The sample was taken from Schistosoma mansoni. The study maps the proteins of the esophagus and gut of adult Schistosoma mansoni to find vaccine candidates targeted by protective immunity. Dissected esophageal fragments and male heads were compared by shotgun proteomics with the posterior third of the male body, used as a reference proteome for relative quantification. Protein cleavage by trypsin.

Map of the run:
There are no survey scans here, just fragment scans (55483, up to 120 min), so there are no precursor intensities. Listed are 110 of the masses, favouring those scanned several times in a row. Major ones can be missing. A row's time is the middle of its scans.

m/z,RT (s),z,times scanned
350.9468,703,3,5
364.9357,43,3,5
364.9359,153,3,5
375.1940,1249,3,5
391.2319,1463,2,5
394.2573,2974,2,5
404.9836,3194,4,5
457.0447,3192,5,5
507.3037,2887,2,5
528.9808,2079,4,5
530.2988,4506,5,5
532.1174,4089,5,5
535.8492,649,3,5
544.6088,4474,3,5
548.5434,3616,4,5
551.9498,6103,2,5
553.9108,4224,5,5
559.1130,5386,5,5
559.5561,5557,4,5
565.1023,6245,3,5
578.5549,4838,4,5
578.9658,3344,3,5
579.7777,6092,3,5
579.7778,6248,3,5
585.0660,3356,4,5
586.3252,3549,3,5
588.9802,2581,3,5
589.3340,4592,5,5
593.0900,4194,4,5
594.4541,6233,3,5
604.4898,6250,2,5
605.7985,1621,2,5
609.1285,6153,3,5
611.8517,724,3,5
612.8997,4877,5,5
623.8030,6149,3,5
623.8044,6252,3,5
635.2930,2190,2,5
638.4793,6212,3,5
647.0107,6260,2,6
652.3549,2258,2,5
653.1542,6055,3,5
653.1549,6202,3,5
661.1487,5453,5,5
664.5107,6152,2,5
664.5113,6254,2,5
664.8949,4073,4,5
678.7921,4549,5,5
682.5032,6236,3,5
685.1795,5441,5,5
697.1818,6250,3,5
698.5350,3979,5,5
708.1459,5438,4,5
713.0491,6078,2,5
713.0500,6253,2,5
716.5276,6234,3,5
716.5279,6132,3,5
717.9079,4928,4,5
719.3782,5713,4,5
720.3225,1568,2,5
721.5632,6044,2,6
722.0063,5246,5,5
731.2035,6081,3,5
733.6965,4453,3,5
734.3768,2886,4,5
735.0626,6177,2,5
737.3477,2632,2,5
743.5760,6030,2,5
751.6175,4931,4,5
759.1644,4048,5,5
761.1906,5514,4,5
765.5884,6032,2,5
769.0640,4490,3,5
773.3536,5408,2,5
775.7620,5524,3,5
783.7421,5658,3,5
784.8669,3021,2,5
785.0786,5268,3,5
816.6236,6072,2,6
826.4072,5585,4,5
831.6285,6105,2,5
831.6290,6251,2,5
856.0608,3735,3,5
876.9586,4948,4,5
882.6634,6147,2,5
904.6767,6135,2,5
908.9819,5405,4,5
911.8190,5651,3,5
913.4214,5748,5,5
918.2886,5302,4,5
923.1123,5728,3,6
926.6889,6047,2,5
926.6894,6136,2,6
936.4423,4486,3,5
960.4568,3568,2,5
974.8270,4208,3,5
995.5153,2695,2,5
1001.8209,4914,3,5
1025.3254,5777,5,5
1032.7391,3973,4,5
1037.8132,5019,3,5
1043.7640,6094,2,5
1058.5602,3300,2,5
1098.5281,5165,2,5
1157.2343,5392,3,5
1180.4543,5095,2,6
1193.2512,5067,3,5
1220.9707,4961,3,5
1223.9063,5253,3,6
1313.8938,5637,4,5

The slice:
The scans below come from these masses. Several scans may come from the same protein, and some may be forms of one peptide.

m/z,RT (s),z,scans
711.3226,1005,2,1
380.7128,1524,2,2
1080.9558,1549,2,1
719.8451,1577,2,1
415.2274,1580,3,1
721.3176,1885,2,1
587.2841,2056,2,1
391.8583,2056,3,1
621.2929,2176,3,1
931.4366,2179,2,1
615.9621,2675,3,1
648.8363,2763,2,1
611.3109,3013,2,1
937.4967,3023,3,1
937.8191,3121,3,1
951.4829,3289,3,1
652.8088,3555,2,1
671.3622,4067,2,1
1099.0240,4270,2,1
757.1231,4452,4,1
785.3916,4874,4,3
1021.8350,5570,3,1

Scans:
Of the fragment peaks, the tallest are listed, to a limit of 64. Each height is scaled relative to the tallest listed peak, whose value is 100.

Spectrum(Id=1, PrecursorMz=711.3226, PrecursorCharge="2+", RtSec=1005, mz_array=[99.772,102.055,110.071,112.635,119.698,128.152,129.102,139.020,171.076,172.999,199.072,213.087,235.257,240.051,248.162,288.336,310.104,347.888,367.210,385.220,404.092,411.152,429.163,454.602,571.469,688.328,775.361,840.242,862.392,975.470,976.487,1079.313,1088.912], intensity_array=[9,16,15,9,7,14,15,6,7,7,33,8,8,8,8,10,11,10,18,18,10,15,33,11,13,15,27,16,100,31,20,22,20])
Identified fragments:
102.055	a1+
110.071	imm H
129.102	y1-H2O+
199.072	b2-H2O+
248.162	y2+
367.210	y3-H2O+
385.220	y3+
429.163	b4-H2O+
688.328	y6+
775.361	y7+
862.392	y8+
975.470	y9+
Leading candidate: ESETLSSTSDHTK
Confidence: very high

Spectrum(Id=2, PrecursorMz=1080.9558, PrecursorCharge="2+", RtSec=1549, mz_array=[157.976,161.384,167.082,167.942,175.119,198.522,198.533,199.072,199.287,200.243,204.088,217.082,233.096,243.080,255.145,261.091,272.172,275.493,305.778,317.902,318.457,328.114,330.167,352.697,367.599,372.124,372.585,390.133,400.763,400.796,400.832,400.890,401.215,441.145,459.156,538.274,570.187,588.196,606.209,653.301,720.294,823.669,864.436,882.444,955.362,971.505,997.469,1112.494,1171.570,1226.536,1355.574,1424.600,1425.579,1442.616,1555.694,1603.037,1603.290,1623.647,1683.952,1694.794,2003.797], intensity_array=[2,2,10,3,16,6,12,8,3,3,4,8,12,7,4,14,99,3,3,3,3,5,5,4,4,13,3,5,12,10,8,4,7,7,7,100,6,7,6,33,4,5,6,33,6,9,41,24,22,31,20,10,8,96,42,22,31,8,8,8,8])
Identified fragments:
175.119	y1+
199.072	internal-ES-H2O
217.082	internal-ES
233.096	a2+
243.080	b2-H2O+
255.145	y2-NH3+
261.091	b2+
272.172	y2+
330.167	internal-SEL
372.124	b3-H2O+
390.133	b3+
401.215	y3+
459.156	b4-H2O+
538.274	y4+
588.196	b5-H2O+
606.209	b5+
653.301	y5+
864.436	y7-H2O+
882.444	y7+
997.469	y8+
1112.494	y9+
1226.536	y10+
1355.574	y11+
1424.600	y12-H2O+
1425.579	y12-NH3+
1442.616	y12+
1555.694	y13+
1623.647	b14+
Leading candidate: EMESELSENDDTKDHEPR
Confidence: very high

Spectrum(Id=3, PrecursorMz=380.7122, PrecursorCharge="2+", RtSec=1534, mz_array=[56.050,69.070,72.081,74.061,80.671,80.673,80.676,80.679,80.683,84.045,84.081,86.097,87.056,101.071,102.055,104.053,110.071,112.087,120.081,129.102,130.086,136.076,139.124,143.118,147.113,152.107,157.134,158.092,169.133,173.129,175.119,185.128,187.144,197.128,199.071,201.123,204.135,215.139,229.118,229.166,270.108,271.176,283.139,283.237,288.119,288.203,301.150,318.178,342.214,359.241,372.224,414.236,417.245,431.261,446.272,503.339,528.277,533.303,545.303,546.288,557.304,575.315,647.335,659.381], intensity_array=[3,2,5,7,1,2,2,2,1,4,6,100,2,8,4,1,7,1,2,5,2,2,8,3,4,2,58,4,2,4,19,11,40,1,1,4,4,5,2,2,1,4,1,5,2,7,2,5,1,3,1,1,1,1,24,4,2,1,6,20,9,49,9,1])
Identified fragments:
74.061	a1+
84.081	imm K-NH3
86.097	imm L/I
87.056	imm N
129.102	y1-H2O+
130.086	y1-NH3+
147.113	y1+
187.144	a2+
197.128	b2-H2O+
201.123	internal-ID-CO
204.135	y2+
215.139	b2+
229.118	internal-ID
301.150	y3-NH3+
318.178	y3+
414.236	y4-NH3+
431.261	y4+
528.277	y5-H2O+
546.288	y5+
659.381	y6+
Leading candidate: TIDLNGK
Confidence: very high

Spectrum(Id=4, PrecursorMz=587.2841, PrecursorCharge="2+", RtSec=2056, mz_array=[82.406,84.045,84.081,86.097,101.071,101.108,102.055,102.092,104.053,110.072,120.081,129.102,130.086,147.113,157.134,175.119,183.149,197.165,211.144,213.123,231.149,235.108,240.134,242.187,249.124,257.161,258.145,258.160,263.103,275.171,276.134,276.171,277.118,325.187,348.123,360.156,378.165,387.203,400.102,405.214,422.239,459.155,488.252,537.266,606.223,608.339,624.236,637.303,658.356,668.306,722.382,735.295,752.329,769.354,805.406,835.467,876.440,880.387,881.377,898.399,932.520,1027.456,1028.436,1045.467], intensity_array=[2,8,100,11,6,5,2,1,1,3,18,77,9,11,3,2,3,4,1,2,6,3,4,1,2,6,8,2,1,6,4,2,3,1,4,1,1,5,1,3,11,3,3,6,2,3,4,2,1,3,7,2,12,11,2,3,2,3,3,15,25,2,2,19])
Identified fragments:
84.045	imm E-H2O
84.081	imm K-NH3
101.071	imm Q
101.108	a1+
102.055	imm E
104.053	imm M
120.081	imm F
129.102	y1-H2O+
130.086	y1-NH3+
147.113	y1+
257.161	y2-H2O+
258.145	y2-NH3+
258.160	b2-H2O+
275.171	y2+
276.171	b2+
348.123	internal-TMD
360.156	internal-FET-H2O
378.165	internal-FET
387.203	b3-H2O+
405.214	b3+
422.239	y3+
488.252	b4-H2O+
537.266	y4+
637.303	b5+
668.306	y5+
752.329	b6+
769.354	y6+
880.387	y7-H2O+
898.399	y7+
1027.456	b8+
1028.436	y8-NH3+
1045.467	y8+
Leading candidate: KFETMDFQK
Confidence: very high
Another precursor seems to contribute: KIPINYGIQK [z=2] - b2+ 242.187, y5+ 608.339, y6+ 722.382, y7+ 835.467, y8+ 932.520

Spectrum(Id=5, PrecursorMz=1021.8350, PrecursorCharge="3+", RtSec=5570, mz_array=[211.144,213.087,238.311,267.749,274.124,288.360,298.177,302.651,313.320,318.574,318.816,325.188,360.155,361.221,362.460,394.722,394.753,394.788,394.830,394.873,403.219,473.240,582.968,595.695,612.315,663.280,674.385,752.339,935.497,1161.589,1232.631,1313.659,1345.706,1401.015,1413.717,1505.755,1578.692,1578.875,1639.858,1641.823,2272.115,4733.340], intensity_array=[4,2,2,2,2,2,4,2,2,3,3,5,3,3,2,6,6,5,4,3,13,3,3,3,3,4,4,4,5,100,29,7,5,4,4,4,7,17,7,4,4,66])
Identified fragments:
274.124	internal-C[+57.0215]L
361.221	y3+
663.280	b6-H2O+
674.385	y6+
935.497	y8+
1161.589	y10+
1232.631	y11+
1345.706	y12+
1505.755	y13+
Leading candidate: SMEYGLLQP[+15.9949]DFIFC[+57.0215]LAPENFAEISVR at M+1
Confidence: moderate
Also possible: SM[+15.9949]EYGLLQPDFIFC[+57.0215]LAPENFAEISVR at M+1 - very low
The site of the modification is ambiguous.

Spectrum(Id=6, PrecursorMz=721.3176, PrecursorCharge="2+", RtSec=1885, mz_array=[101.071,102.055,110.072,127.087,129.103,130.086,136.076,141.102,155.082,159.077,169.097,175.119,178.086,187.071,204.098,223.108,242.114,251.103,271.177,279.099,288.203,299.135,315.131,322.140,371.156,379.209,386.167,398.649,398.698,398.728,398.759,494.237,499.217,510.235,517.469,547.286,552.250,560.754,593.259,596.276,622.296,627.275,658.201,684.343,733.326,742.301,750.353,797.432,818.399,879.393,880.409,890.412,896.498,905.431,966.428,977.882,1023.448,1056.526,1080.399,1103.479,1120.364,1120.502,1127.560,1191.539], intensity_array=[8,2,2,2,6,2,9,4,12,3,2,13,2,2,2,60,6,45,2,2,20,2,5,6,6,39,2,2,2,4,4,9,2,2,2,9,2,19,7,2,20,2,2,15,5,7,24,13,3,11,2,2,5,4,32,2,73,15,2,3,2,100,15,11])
Identified fragments:
101.071	imm Q
102.055	imm E
127.087	internal-PG-CO
136.076	imm Y
141.102	internal-AP-CO
155.082	internal-PG
169.097	internal-AP
175.119	y1+
223.108	a2+
242.114	internal-PGS
251.103	b2+
322.140	b3+
371.156	internal-PGSE
379.209	y3+
386.167	internal-EQQ
494.237	y4+
499.217	internal-PGSEQ
560.754	y10++
596.276	y11++
622.296	y5+
627.275	internal-PGSEQQ
733.326	y6-NH3+
750.353	y6+
879.393	y7+
966.428	y8+
1023.448	y9+
1103.479	y10-NH3+
1120.502	y10+
1191.539	y11+
Leading candidate: SYAPGSEQQDGFR
Confidence: moderate

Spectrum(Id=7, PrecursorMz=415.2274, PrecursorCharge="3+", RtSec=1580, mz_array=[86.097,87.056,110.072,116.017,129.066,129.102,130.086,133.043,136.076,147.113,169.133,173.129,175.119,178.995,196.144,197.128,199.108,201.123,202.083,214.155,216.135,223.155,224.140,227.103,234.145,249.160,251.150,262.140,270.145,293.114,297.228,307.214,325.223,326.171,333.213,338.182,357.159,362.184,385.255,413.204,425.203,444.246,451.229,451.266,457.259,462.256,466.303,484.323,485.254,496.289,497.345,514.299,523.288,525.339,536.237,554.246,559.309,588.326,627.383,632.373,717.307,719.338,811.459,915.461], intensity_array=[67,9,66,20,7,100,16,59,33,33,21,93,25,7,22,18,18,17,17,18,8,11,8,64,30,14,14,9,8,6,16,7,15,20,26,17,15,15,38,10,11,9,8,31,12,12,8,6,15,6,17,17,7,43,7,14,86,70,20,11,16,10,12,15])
Identified fragments: none
Leading candidate: not identified

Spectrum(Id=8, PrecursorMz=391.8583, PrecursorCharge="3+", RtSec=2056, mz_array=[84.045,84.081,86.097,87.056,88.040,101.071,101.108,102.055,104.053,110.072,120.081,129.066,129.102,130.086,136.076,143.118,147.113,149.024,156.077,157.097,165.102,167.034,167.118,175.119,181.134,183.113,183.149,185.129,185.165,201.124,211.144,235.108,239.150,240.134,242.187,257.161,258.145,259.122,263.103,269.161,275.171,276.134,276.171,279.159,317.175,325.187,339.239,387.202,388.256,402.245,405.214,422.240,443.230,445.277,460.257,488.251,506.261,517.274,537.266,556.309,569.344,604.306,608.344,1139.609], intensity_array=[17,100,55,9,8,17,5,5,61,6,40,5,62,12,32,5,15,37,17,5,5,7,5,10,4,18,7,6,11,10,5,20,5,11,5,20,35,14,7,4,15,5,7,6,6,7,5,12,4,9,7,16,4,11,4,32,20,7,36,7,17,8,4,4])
The same neutral mass as scan 4, at another charge and at about the same time. Shared peaks include that scan's b2+, b3+, y1+, y2+, y3+ and y4+.
Identified fragments:
84.045	imm E-H2O
84.081	imm K-NH3
88.040	imm D
101.071	imm Q
101.108	a1+
102.055	imm E
104.053	imm M
120.081	imm F
129.102	y1-H2O+
130.086	y1-NH3+
147.113	y1+
257.161	y2-H2O+
258.145	y2-NH3+
275.171	y2+
276.171	b2+
387.202	b3-H2O+
405.214	b3+
422.240	y3+
488.251	b4-H2O+
506.261	b4+
537.266	y4+
Leading candidate: KFETMDFQK
Confidence: very high
Another precursor seems to contribute: KIPINYGIQK [z=3] - b2+ 242.187, b3+ 339.239, y3+ 388.256, y4+ 445.277, y5+ 608.344

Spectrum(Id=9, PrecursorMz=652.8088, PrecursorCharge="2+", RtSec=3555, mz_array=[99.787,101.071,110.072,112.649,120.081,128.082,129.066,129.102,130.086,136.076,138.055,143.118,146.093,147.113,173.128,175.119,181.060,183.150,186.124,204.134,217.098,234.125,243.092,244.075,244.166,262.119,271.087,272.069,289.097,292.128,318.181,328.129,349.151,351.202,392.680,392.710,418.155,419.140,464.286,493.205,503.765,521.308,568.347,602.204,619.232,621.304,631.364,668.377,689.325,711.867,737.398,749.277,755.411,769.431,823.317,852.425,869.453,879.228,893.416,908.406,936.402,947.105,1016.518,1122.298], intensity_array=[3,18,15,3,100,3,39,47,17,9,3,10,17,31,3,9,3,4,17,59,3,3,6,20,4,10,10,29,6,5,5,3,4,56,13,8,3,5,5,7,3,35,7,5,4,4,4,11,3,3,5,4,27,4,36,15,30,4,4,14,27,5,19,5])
Identified fragments:
101.071	a1+
120.081	imm F
129.102	y1-H2O+
130.086	y1-NH3+
147.113	y1+
186.124	y2-H2O+
204.134	y2+
234.125	internal-FN-CO
262.119	internal-FN
271.087	b2-H2O+
272.069	b2-NH3+
289.097	b2+
292.128	internal-SFG
318.181	internal-FGL
349.151	internal-FNS
351.202	y3+
418.155	b3-H2O+
419.140	b3-NH3+
464.286	y4+
521.308	y5+
619.232	b5-H2O+
668.377	y6+
737.398	y7-H2O+
755.411	y7+
823.317	b7-H2O+
852.425	y8-NH3+
869.453	y8+
936.402	b8-H2O+
1016.518	y9+
Leading candidate: QC[+57.0215]FNSFGLFGK
Confidence: very high

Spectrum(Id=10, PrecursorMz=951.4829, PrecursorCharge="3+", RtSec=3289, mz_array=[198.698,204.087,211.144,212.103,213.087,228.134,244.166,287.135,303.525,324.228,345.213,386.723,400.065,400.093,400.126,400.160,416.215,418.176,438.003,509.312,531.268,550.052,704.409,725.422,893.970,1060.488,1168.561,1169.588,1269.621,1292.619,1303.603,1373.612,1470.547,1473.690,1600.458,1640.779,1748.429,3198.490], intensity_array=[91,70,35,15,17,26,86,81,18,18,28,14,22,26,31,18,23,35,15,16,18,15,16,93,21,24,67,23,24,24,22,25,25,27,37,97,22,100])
Identified fragments:
244.166	y2+
287.135	b3+
324.228	internal-PLI
345.213	y3+
400.160	b4-H2O+
418.176	b4+
509.312	internal-PLIAN
531.268	b5+
1060.488	y9+
1373.612	y12+
1640.779	y15+
Leading candidate: SAQMIATPLIANPAVANQSQQNEETPK at M+1
Confidence: high

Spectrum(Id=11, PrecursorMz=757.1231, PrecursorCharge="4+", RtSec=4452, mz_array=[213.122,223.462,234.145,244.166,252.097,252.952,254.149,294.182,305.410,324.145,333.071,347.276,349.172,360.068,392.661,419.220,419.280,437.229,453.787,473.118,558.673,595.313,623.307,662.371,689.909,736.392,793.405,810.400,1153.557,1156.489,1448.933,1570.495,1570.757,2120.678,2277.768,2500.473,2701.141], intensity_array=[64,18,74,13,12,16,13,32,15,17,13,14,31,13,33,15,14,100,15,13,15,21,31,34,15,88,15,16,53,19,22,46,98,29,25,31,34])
Identified fragments:
234.145	y2+
349.172	y3+
419.220	b3-H2O+
437.229	b3+
595.313	a4+
623.307	b4+
662.371	y6+
736.392	b5+
793.405	y7+
1153.557	y10+
Leading candidate: LWHWIPATGQTVDETHSC[+57.0215]IMSIIDSK
Confidence: high

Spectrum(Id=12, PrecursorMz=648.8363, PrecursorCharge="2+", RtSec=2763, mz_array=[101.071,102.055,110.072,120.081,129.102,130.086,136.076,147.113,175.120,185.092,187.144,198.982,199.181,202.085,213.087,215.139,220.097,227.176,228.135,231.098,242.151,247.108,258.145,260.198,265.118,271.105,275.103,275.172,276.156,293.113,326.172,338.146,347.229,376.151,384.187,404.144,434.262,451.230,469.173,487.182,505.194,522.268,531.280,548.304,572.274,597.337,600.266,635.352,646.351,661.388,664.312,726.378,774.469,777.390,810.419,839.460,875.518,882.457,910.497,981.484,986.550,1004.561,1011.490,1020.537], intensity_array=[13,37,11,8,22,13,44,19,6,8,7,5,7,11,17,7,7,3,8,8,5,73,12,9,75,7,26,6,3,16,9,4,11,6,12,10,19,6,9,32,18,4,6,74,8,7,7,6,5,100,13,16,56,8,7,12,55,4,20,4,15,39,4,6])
Identified fragments:
102.055	a1+
129.102	y1-H2O+
130.086	y1-NH3+
136.076	imm Y
147.113	y1+
187.144	internal-TL-CO
199.181	internal-LI-CO
213.087	internal-ET-H2O
215.139	internal-TL
227.176	internal-LI
228.135	internal-IN
231.098	internal-ET
260.198	y2+
265.118	a2+
275.103	b2-H2O+
293.113	b2+
347.229	y3+
404.144	b3-H2O+
434.262	y4+
505.194	b4-H2O+
531.280	y5-NH3+
548.304	y5+
661.388	y6+
774.469	y7+
875.518	y8+
986.550	y9-H2O+
1004.561	y9+
Leading candidate: EYETLINSSIK
Confidence: very high
Another precursor seems to contribute: SGLQAIEHAIEK [z=2] - b3+ 258.145, y2+ 276.156, y5+ 597.337, y6+ 726.378, y7+ 839.460, y8+ 910.497

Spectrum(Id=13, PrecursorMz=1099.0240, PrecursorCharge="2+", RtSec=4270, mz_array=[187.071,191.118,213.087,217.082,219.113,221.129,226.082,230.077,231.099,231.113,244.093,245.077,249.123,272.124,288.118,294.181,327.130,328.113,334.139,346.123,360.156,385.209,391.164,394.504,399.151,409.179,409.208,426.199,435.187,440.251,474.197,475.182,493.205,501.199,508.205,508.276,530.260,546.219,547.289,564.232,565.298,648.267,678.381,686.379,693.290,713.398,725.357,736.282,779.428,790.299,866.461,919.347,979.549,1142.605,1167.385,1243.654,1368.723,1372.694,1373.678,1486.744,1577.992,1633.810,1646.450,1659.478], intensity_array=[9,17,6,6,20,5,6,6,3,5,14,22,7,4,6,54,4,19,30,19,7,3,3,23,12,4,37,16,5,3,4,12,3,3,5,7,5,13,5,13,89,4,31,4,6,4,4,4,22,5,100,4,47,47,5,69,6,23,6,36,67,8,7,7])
Identified fragments:
187.071	internal-AD
191.118	a2+
213.087	internal-ET-H2O
217.082	internal-DE-CO
219.113	b2+
221.129	internal-TF-CO
226.082	internal-NE-H2O
231.099	internal-ET
231.113	internal-TF-H2O
244.093	internal-NE
245.077	internal-DE
249.123	internal-TF
272.124	internal-GVD
294.181	y2+
328.113	internal-DET-H2O
334.139	b3+
346.123	internal-DET
385.209	internal-IGVD
391.164	internal-FNE
409.208	y3+
508.205	internal-NETY
508.276	y4+
546.219	b5-H2O+
547.289	y5-H2O+
564.232	b5+
565.298	y5+
678.381	y6+
693.290	b6-H2O+
779.428	y7+
866.461	y8+
979.549	y9+
1142.605	y10+
1243.654	y11+
1372.694	y12+
1486.744	y13+
1633.810	y14+
Leading candidate: FADETFNETYISTIGVDFK
Confidence: very high

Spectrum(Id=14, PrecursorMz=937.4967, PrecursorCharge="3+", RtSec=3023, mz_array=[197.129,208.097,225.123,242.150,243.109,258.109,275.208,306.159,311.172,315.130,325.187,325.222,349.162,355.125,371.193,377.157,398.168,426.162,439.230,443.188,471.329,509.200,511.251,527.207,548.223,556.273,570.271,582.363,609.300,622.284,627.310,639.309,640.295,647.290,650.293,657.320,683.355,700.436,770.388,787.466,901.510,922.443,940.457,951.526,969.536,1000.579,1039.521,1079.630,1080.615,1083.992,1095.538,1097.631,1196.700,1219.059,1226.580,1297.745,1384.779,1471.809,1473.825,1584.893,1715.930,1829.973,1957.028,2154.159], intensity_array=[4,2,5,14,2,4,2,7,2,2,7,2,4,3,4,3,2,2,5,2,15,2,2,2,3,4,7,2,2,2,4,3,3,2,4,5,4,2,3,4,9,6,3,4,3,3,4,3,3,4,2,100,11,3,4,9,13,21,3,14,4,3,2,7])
Identified fragments:
197.129	internal-PV
225.123	b2-NH3+
242.150	b2+
243.109	internal-QN
258.109	internal-QE
275.208	y2+
311.172	internal-PVN
315.130	internal-ENA
325.187	internal-PVQ
325.222	internal-PVK
371.193	b3+
439.230	internal-PVQN
443.188	internal-QENA
471.329	y4+
556.273	b5+
570.271	internal-PVQNM
582.363	y5-NH3+
627.310	internal-PVNSTQ
639.309	b6-H2O+
640.295	b6-NH3+
657.320	b6+
683.355	internal-PVQNML
700.436	y6+
787.466	y7+
901.510	y8+
1000.579	y9+
1079.630	y10-H2O+
1095.538	b10+
1097.631	y10+
1196.700	y11+
1226.580	b11+
1297.745	y12+
1384.779	y13+
1471.809	y14+
1584.893	y15+
1715.930	y16+
1829.973	y17+
2154.159	y20+
Leading candidate: IQENATPVQNMLSSTVPVNSTQPVKK
Confidence: very high

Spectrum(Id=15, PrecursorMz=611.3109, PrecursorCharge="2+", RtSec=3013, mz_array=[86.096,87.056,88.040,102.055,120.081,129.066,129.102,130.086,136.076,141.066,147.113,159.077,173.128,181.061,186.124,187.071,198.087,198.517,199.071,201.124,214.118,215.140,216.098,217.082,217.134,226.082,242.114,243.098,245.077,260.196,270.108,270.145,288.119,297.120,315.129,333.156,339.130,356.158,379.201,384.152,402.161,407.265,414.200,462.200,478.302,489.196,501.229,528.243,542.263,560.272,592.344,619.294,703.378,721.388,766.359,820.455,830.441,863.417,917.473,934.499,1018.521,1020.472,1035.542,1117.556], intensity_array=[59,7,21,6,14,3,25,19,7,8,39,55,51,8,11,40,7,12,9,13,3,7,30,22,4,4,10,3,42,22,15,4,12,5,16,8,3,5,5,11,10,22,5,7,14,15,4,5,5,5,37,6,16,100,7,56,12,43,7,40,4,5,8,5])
Identified fragments:
86.096	imm L/I
87.056	imm N
88.040	a1+
102.055	imm E
120.081	imm F
129.102	y1-H2O+
130.086	y1-NH3+
147.113	y1+
159.077	a2+
186.124	internal-NV-CO
187.071	b2+
198.087	internal-TN-H2O
214.118	internal-NV
216.098	internal-TN
260.196	y2+
270.108	b3-H2O+
288.119	b3+
297.120	internal-ENA-H2O
315.129	internal-ENA
333.156	internal-NAF
384.152	b4-H2O+
402.161	b4+
407.265	y3+
414.200	internal-VENA
462.200	internal-ENAF
478.302	y4+
501.229	b5+
592.344	y5+
703.378	y6-H2O+
721.388	y6+
820.455	y7+
917.473	y8-NH3+
934.499	y8+
1018.521	y9-NH3+
1035.542	y9+
Leading candidate: DATNVENAFLK
Confidence: very high

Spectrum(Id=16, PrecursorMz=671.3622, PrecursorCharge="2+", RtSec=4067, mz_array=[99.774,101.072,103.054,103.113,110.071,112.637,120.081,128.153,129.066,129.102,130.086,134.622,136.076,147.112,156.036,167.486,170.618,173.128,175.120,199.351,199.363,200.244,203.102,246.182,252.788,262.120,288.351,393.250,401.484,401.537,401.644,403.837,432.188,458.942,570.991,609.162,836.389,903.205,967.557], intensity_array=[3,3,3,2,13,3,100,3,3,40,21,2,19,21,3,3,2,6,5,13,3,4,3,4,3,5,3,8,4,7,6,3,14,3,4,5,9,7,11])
Identified fragments:
120.081	imm F
129.102	y1-H2O+
130.086	y1-NH3+
147.112	y1+
246.182	y2+
262.120	internal-FN
393.250	y3+
432.188	b4+
836.389	b7+
967.557	y8+
Leading candidate: [+42.0106]-AFNGFKEIFVK
Confidence: high

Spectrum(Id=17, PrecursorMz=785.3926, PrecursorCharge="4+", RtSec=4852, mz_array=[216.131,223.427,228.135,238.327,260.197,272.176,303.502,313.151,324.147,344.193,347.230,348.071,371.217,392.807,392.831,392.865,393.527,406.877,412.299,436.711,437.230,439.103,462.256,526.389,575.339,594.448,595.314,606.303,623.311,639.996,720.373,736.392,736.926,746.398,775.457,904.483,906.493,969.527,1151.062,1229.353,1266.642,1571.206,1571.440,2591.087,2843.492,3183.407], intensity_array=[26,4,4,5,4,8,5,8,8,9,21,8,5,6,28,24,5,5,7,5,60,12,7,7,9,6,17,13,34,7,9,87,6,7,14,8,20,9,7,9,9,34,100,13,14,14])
Against scan 11, this peptide measures about 113.08 Da heavier. The peaks in common include scan 11's b3+, b4+ and b5+. Moved by the same mass: scan 11's y2+ to 347.230 (y3+ here), y3+ to 462.256 (y4+ here), y6+ to 775.457 (y7+ here), y7+ to 906.493 (y8+ here), y10+ to 1266.642 (y11+ here).
Identified fragments:
260.197	y2+
272.176	a2+
347.230	y3+
437.230	b3+
462.256	y4+
575.339	y5+
595.314	a4+
623.311	b4+
736.392	b5+
775.457	y7+
904.483	b7+
906.493	y8+
1266.642	y11+
Leading candidate: LWHWIPATGQTVDETHSC[+57.0215]IMSIIDSKL
Confidence: high

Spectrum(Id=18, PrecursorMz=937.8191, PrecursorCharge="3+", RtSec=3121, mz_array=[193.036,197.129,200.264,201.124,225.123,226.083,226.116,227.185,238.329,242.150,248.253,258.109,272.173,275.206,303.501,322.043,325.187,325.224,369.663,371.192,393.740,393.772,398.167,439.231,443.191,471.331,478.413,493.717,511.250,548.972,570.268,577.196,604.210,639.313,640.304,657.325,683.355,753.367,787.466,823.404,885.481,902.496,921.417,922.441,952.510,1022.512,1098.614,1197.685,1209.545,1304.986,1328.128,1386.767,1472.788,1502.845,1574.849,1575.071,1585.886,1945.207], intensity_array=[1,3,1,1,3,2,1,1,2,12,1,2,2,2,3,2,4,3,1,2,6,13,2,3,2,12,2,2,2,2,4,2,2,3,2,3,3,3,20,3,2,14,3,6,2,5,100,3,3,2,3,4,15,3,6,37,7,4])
Compared with scan 14, the neutral mass is about 0.97 Da heavier. The peaks in common include that scan's b2+, b3+, b6+, y2+, y4+ and y7+. Shifted by that mass: that scan's y8+ to 902.496, y10+ to 1098.614, y11+ to 1197.685, y14+ to 1472.788, y15+ to 1585.886.
Identified fragments:
197.129	internal-PV
201.124	internal-LS
225.123	b2-NH3+
226.116	internal-QP
242.150	b2+
258.109	internal-QE
275.206	y2+
325.187	internal-PVQ
325.224	internal-PVK
371.192	b3+
439.231	internal-PVQN
443.191	internal-QENA
471.331	y4+
570.268	internal-PVQNM
639.313	b6-H2O+
640.304	b6-NH3+
657.325	b6+
683.355	internal-PVQNML
787.466	y7+
885.481	y8-NH3+
902.496	y8+
1098.614	y10+
1197.685	y11+
1209.545	b11-NH3+
1472.788	y14+
1585.886	y15+
Leading candidate: IQENATPVQNMLSSTVPVN[+0.9840]STQPVKK
Confidence: high

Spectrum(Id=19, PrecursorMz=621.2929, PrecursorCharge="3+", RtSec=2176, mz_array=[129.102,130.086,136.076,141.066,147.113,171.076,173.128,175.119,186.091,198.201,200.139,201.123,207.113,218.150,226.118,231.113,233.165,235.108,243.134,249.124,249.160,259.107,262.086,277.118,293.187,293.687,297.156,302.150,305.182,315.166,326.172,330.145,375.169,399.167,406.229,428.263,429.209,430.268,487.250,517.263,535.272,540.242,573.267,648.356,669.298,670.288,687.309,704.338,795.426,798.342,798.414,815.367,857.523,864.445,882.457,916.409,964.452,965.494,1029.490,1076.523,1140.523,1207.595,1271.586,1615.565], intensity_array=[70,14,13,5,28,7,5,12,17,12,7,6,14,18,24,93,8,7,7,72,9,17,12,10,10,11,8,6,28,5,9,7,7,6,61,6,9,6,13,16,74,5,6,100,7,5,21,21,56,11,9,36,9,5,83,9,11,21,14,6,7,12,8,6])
Identified fragments:
129.102	y1-H2O+
130.086	y1-NH3+
147.113	y1+
200.139	y2-H2O+
201.123	y2-NH3+
207.113	internal-SF-CO
218.150	y2+
235.108	internal-SF
243.134	internal-IE
249.124	a2+
259.107	b2-H2O+
277.118	b2+
305.182	y3+
315.166	internal-ADK
330.145	b3-H2O+
406.229	y4+
429.209	internal-ADKN
517.263	y5-H2O+
535.272	y5+
573.267	b5-H2O+
648.356	y6+
687.309	b6-H2O+
795.426	y7+
815.367	b7-H2O+
864.445	y8-H2O+
882.457	y8+
916.409	b8-CH4SO+
965.494	y9-CH4SO+
1029.490	y9+
1140.523	y10-NH3+
1207.595	y11-CH4SO+
1271.586	y11+
Leading candidate: EFADKNQM[+15.9949]SFIETSAK
Confidence: very high

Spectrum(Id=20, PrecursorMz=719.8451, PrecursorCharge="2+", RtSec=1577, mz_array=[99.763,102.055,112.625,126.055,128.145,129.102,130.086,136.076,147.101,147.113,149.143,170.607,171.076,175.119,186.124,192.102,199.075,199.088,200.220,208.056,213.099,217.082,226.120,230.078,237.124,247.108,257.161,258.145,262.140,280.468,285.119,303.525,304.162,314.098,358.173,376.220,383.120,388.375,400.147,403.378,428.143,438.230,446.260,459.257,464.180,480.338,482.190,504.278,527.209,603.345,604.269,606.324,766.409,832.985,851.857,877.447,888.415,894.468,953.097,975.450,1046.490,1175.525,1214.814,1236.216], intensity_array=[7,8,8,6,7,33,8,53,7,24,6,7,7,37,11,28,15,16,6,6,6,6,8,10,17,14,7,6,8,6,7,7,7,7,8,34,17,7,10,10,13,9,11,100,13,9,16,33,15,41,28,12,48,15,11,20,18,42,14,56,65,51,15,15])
Identified fragments:
102.055	a1+
129.102	y1-H2O+
130.086	y1-NH3+
136.076	imm Y
147.113	y1+
217.082	b2+
257.161	y2-H2O+
258.145	y2-NH3+
314.098	b3-H2O+
358.173	internal-QTQ
376.220	y3+
428.143	b4-H2O+
504.278	y4+
527.209	b5-H2O+
603.345	y5+
766.409	y6+
877.447	y7-NH3+
894.468	y7+
Leading candidate: ESDNVQYVQTQK
Confidence: very high
Another precursor seems to contribute: YTEASGNLGNEER [z=2] - y1+ 175.119, y2+ 304.162, y5+ 604.269, y8+ 888.415, y9+ 975.450, y10+ 1046.490, y11+ 1175.525

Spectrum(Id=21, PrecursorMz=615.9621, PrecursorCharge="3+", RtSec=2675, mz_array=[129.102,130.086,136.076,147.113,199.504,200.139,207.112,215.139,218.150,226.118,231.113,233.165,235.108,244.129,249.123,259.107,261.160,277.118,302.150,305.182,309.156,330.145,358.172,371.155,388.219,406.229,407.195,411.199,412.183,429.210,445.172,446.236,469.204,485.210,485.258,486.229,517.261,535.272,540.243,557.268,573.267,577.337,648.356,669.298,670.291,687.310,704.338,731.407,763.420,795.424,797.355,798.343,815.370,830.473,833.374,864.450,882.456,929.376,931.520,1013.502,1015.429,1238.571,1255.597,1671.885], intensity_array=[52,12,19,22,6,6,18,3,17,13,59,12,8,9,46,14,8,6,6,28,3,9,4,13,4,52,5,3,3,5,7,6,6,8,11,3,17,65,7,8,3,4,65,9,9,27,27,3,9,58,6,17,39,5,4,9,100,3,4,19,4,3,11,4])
Relative to scan 19, this peptide measures about 15.99 Da lighter. Recurring here: that scan's y1+, y2+, y3+, y4+, y5+, y6+, y7+ and y8+. Moved by the same mass: scan 19's y9+ to 1013.502, y11+ to 1255.597.
Identified fragments:
129.102	y1-H2O+
130.086	y1-NH3+
147.113	y1+
200.139	y2-H2O+
207.112	internal-SF-CO
218.150	y2+
233.165	internal-FI-CO
235.108	internal-SF
244.129	internal-DK
249.123	a2+
259.107	b2-H2O+
261.160	internal-FI
277.118	b2+
305.182	y3+
330.145	b3-H2O+
358.172	internal-DKN
388.219	y4-H2O+
406.229	y4+
429.210	internal-ADKN
445.172	b4-H2O+
486.229	internal-DKNQ
517.261	y5-H2O+
535.272	y5+
573.267	b5-H2O+
648.356	y6+
687.310	b6-H2O+
795.424	y7+
815.370	b7-H2O+
833.374	b7+
864.450	y8-H2O+
882.456	y8+
1013.502	y9+
1238.571	y11-NH3+
1255.597	y11+
Leading candidate: EFADKNQMSFIETSAK
Confidence: very high

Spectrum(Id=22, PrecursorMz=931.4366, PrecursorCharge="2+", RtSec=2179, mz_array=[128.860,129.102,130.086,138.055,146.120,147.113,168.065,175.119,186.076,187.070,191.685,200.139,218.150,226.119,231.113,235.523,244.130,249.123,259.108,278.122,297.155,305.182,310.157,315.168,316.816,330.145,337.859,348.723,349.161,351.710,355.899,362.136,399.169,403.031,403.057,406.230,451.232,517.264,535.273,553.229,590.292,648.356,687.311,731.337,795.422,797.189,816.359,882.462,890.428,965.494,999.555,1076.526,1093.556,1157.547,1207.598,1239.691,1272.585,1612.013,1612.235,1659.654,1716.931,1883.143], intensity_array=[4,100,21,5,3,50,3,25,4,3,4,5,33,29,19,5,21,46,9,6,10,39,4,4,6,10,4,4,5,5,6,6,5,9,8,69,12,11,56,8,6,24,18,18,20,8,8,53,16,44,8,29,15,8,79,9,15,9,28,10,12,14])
The same neutral mass as scan 19, at another charge and at about the same time. Shared peaks include that scan's y1+, y2+, y3+, y4+, y5+, y6+, y7+ and y8+.
Identified fragments:
129.102	y1-H2O+
130.086	y1-NH3+
147.113	y1+
187.070	internal-AD
200.139	y2-H2O+
218.150	y2+
244.130	internal-DK
249.123	a2+
259.108	b2-H2O+
305.182	y3+
315.168	internal-ADK
330.145	b3-H2O+
406.230	y4+
517.264	y5-H2O+
535.273	y5+
648.356	y6+
687.311	b6-H2O+
795.422	y7+
816.359	b7-NH3+
882.462	y8+
965.494	y9-CH4SO+
1093.556	y10-CH4SO+
1157.547	y10+
1207.598	y11-CH4SO+
Leading candidate: EFADKNQM[+15.9949]SFIETSAK
Confidence: very high

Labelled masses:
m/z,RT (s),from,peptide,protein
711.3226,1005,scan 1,ESETLSSTSDHTK,C2H2-type domain-containing protein (A0A3Q0KK93)
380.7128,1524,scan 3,TIDLNGK,"Putative rab15, 13, 10, 1, 35, 5, and (A0A3Q0KV72)"
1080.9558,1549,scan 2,EMESELSENDDTKDHEPR,dTMP kinase (C4PXA6)
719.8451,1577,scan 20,ESDNVQYVQTQK,C2H2-type domain-containing protein (A0A3Q0KK93)
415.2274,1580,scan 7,unlabelled,-
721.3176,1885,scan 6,SYAPGSEQQDGFR (uncertain),-
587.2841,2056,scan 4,KFETMDFQK,dTMP kinase (C4PXA6)
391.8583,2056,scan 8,KFETMDFQK,dTMP kinase (C4PXA6)
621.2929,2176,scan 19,EFADKNQM[+15.9949]SFIETSAK,"Putative rab15, 13, 10, 1, 35, 5, and (A0A3Q0KV72)"
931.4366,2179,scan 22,EFADKNQM[+15.9949]SFIETSAK,"Putative rab15, 13, 10, 1, 35, 5, and (A0A3Q0KV72)"
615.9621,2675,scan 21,EFADKNQMSFIETSAK,"Putative rab15, 13, 10, 1, 35, 5, and (A0A3Q0KV72)"
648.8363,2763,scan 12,EYETLINSSIK,E2 ubiquitin-conjugating enzyme (G4LXI7)
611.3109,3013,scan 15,DATNVENAFLK,"Putative rab15, 13, 10, 1, 35, 5, and (A0A3Q0KV72)"
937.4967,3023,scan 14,IQENATPVQNMLSSTVPVNSTQPVKK,"Putative rab15, 13, 10, 1, 35, 5, and (A0A3Q0KV72)"
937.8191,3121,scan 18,IQENATPVQNMLSSTVPVN[+0.9840]STQPVKK,"Putative rab15, 13, 10, 1, 35, 5, and (A0A3Q0KV72)"
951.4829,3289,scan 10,SAQMIATPLIANPAVANQSQQNEETPK at M+1,C2H2-type domain-containing protein (A0A3Q0KK93)
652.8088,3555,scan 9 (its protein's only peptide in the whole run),QC[+57.0215]FNSFGLFGK,MICOS complex subunit MIC13 (A0AA82N7Y4) (rests on one peptide)
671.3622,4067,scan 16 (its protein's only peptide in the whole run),[+42.0106]-AFNGFKEIFVK,Mps one binder kinase activator-like 2 (Mob1 homolog 2) (Protein mob3) (G4V848) (rests on one peptide)
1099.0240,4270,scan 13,FADETFNETYISTIGVDFK,"Putative rab15, 13, 10, 1, 35, 5, and (A0A3Q0KV72)"
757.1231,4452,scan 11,LWHWIPATGQTVDETHSC[+57.0215]IMSIIDSK,dTMP kinase (C4PXA6)
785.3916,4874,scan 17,LWHWIPATGQTVDETHSC[+57.0215]IMSIIDSKL,dTMP kinase (C4PXA6)
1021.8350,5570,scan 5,SMEYGLLQP[+15.9949]DFIFC[+57.0215]LAPENFAEISVR at M+1 (site uncertain),dTMP kinase (C4PXA6)

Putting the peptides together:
- Scans 1, 10 and 20: 3 peptides of C2H2-type domain-containing protein (A0A3Q0KK93). These scans cover residues 175-187, 304-330 and 505-516 of its 637 residues.
- Scans 2, 4, 5, 8, 11 and 17: 5 peptides of dTMP kinase (C4PXA6). These scans cover residues 126-151, 158-166 and 178-222 of its 222 residues.
- Scans 3, 13, 14, 15, 18, 19, 21 and 22: 5 peptides of Putative rab15, 13, 10, 1, 35, 5, and (A0A3Q0KV72). These scans cover residues 28-46, 49-55, 138-164 and 169-194 of its 199 residues.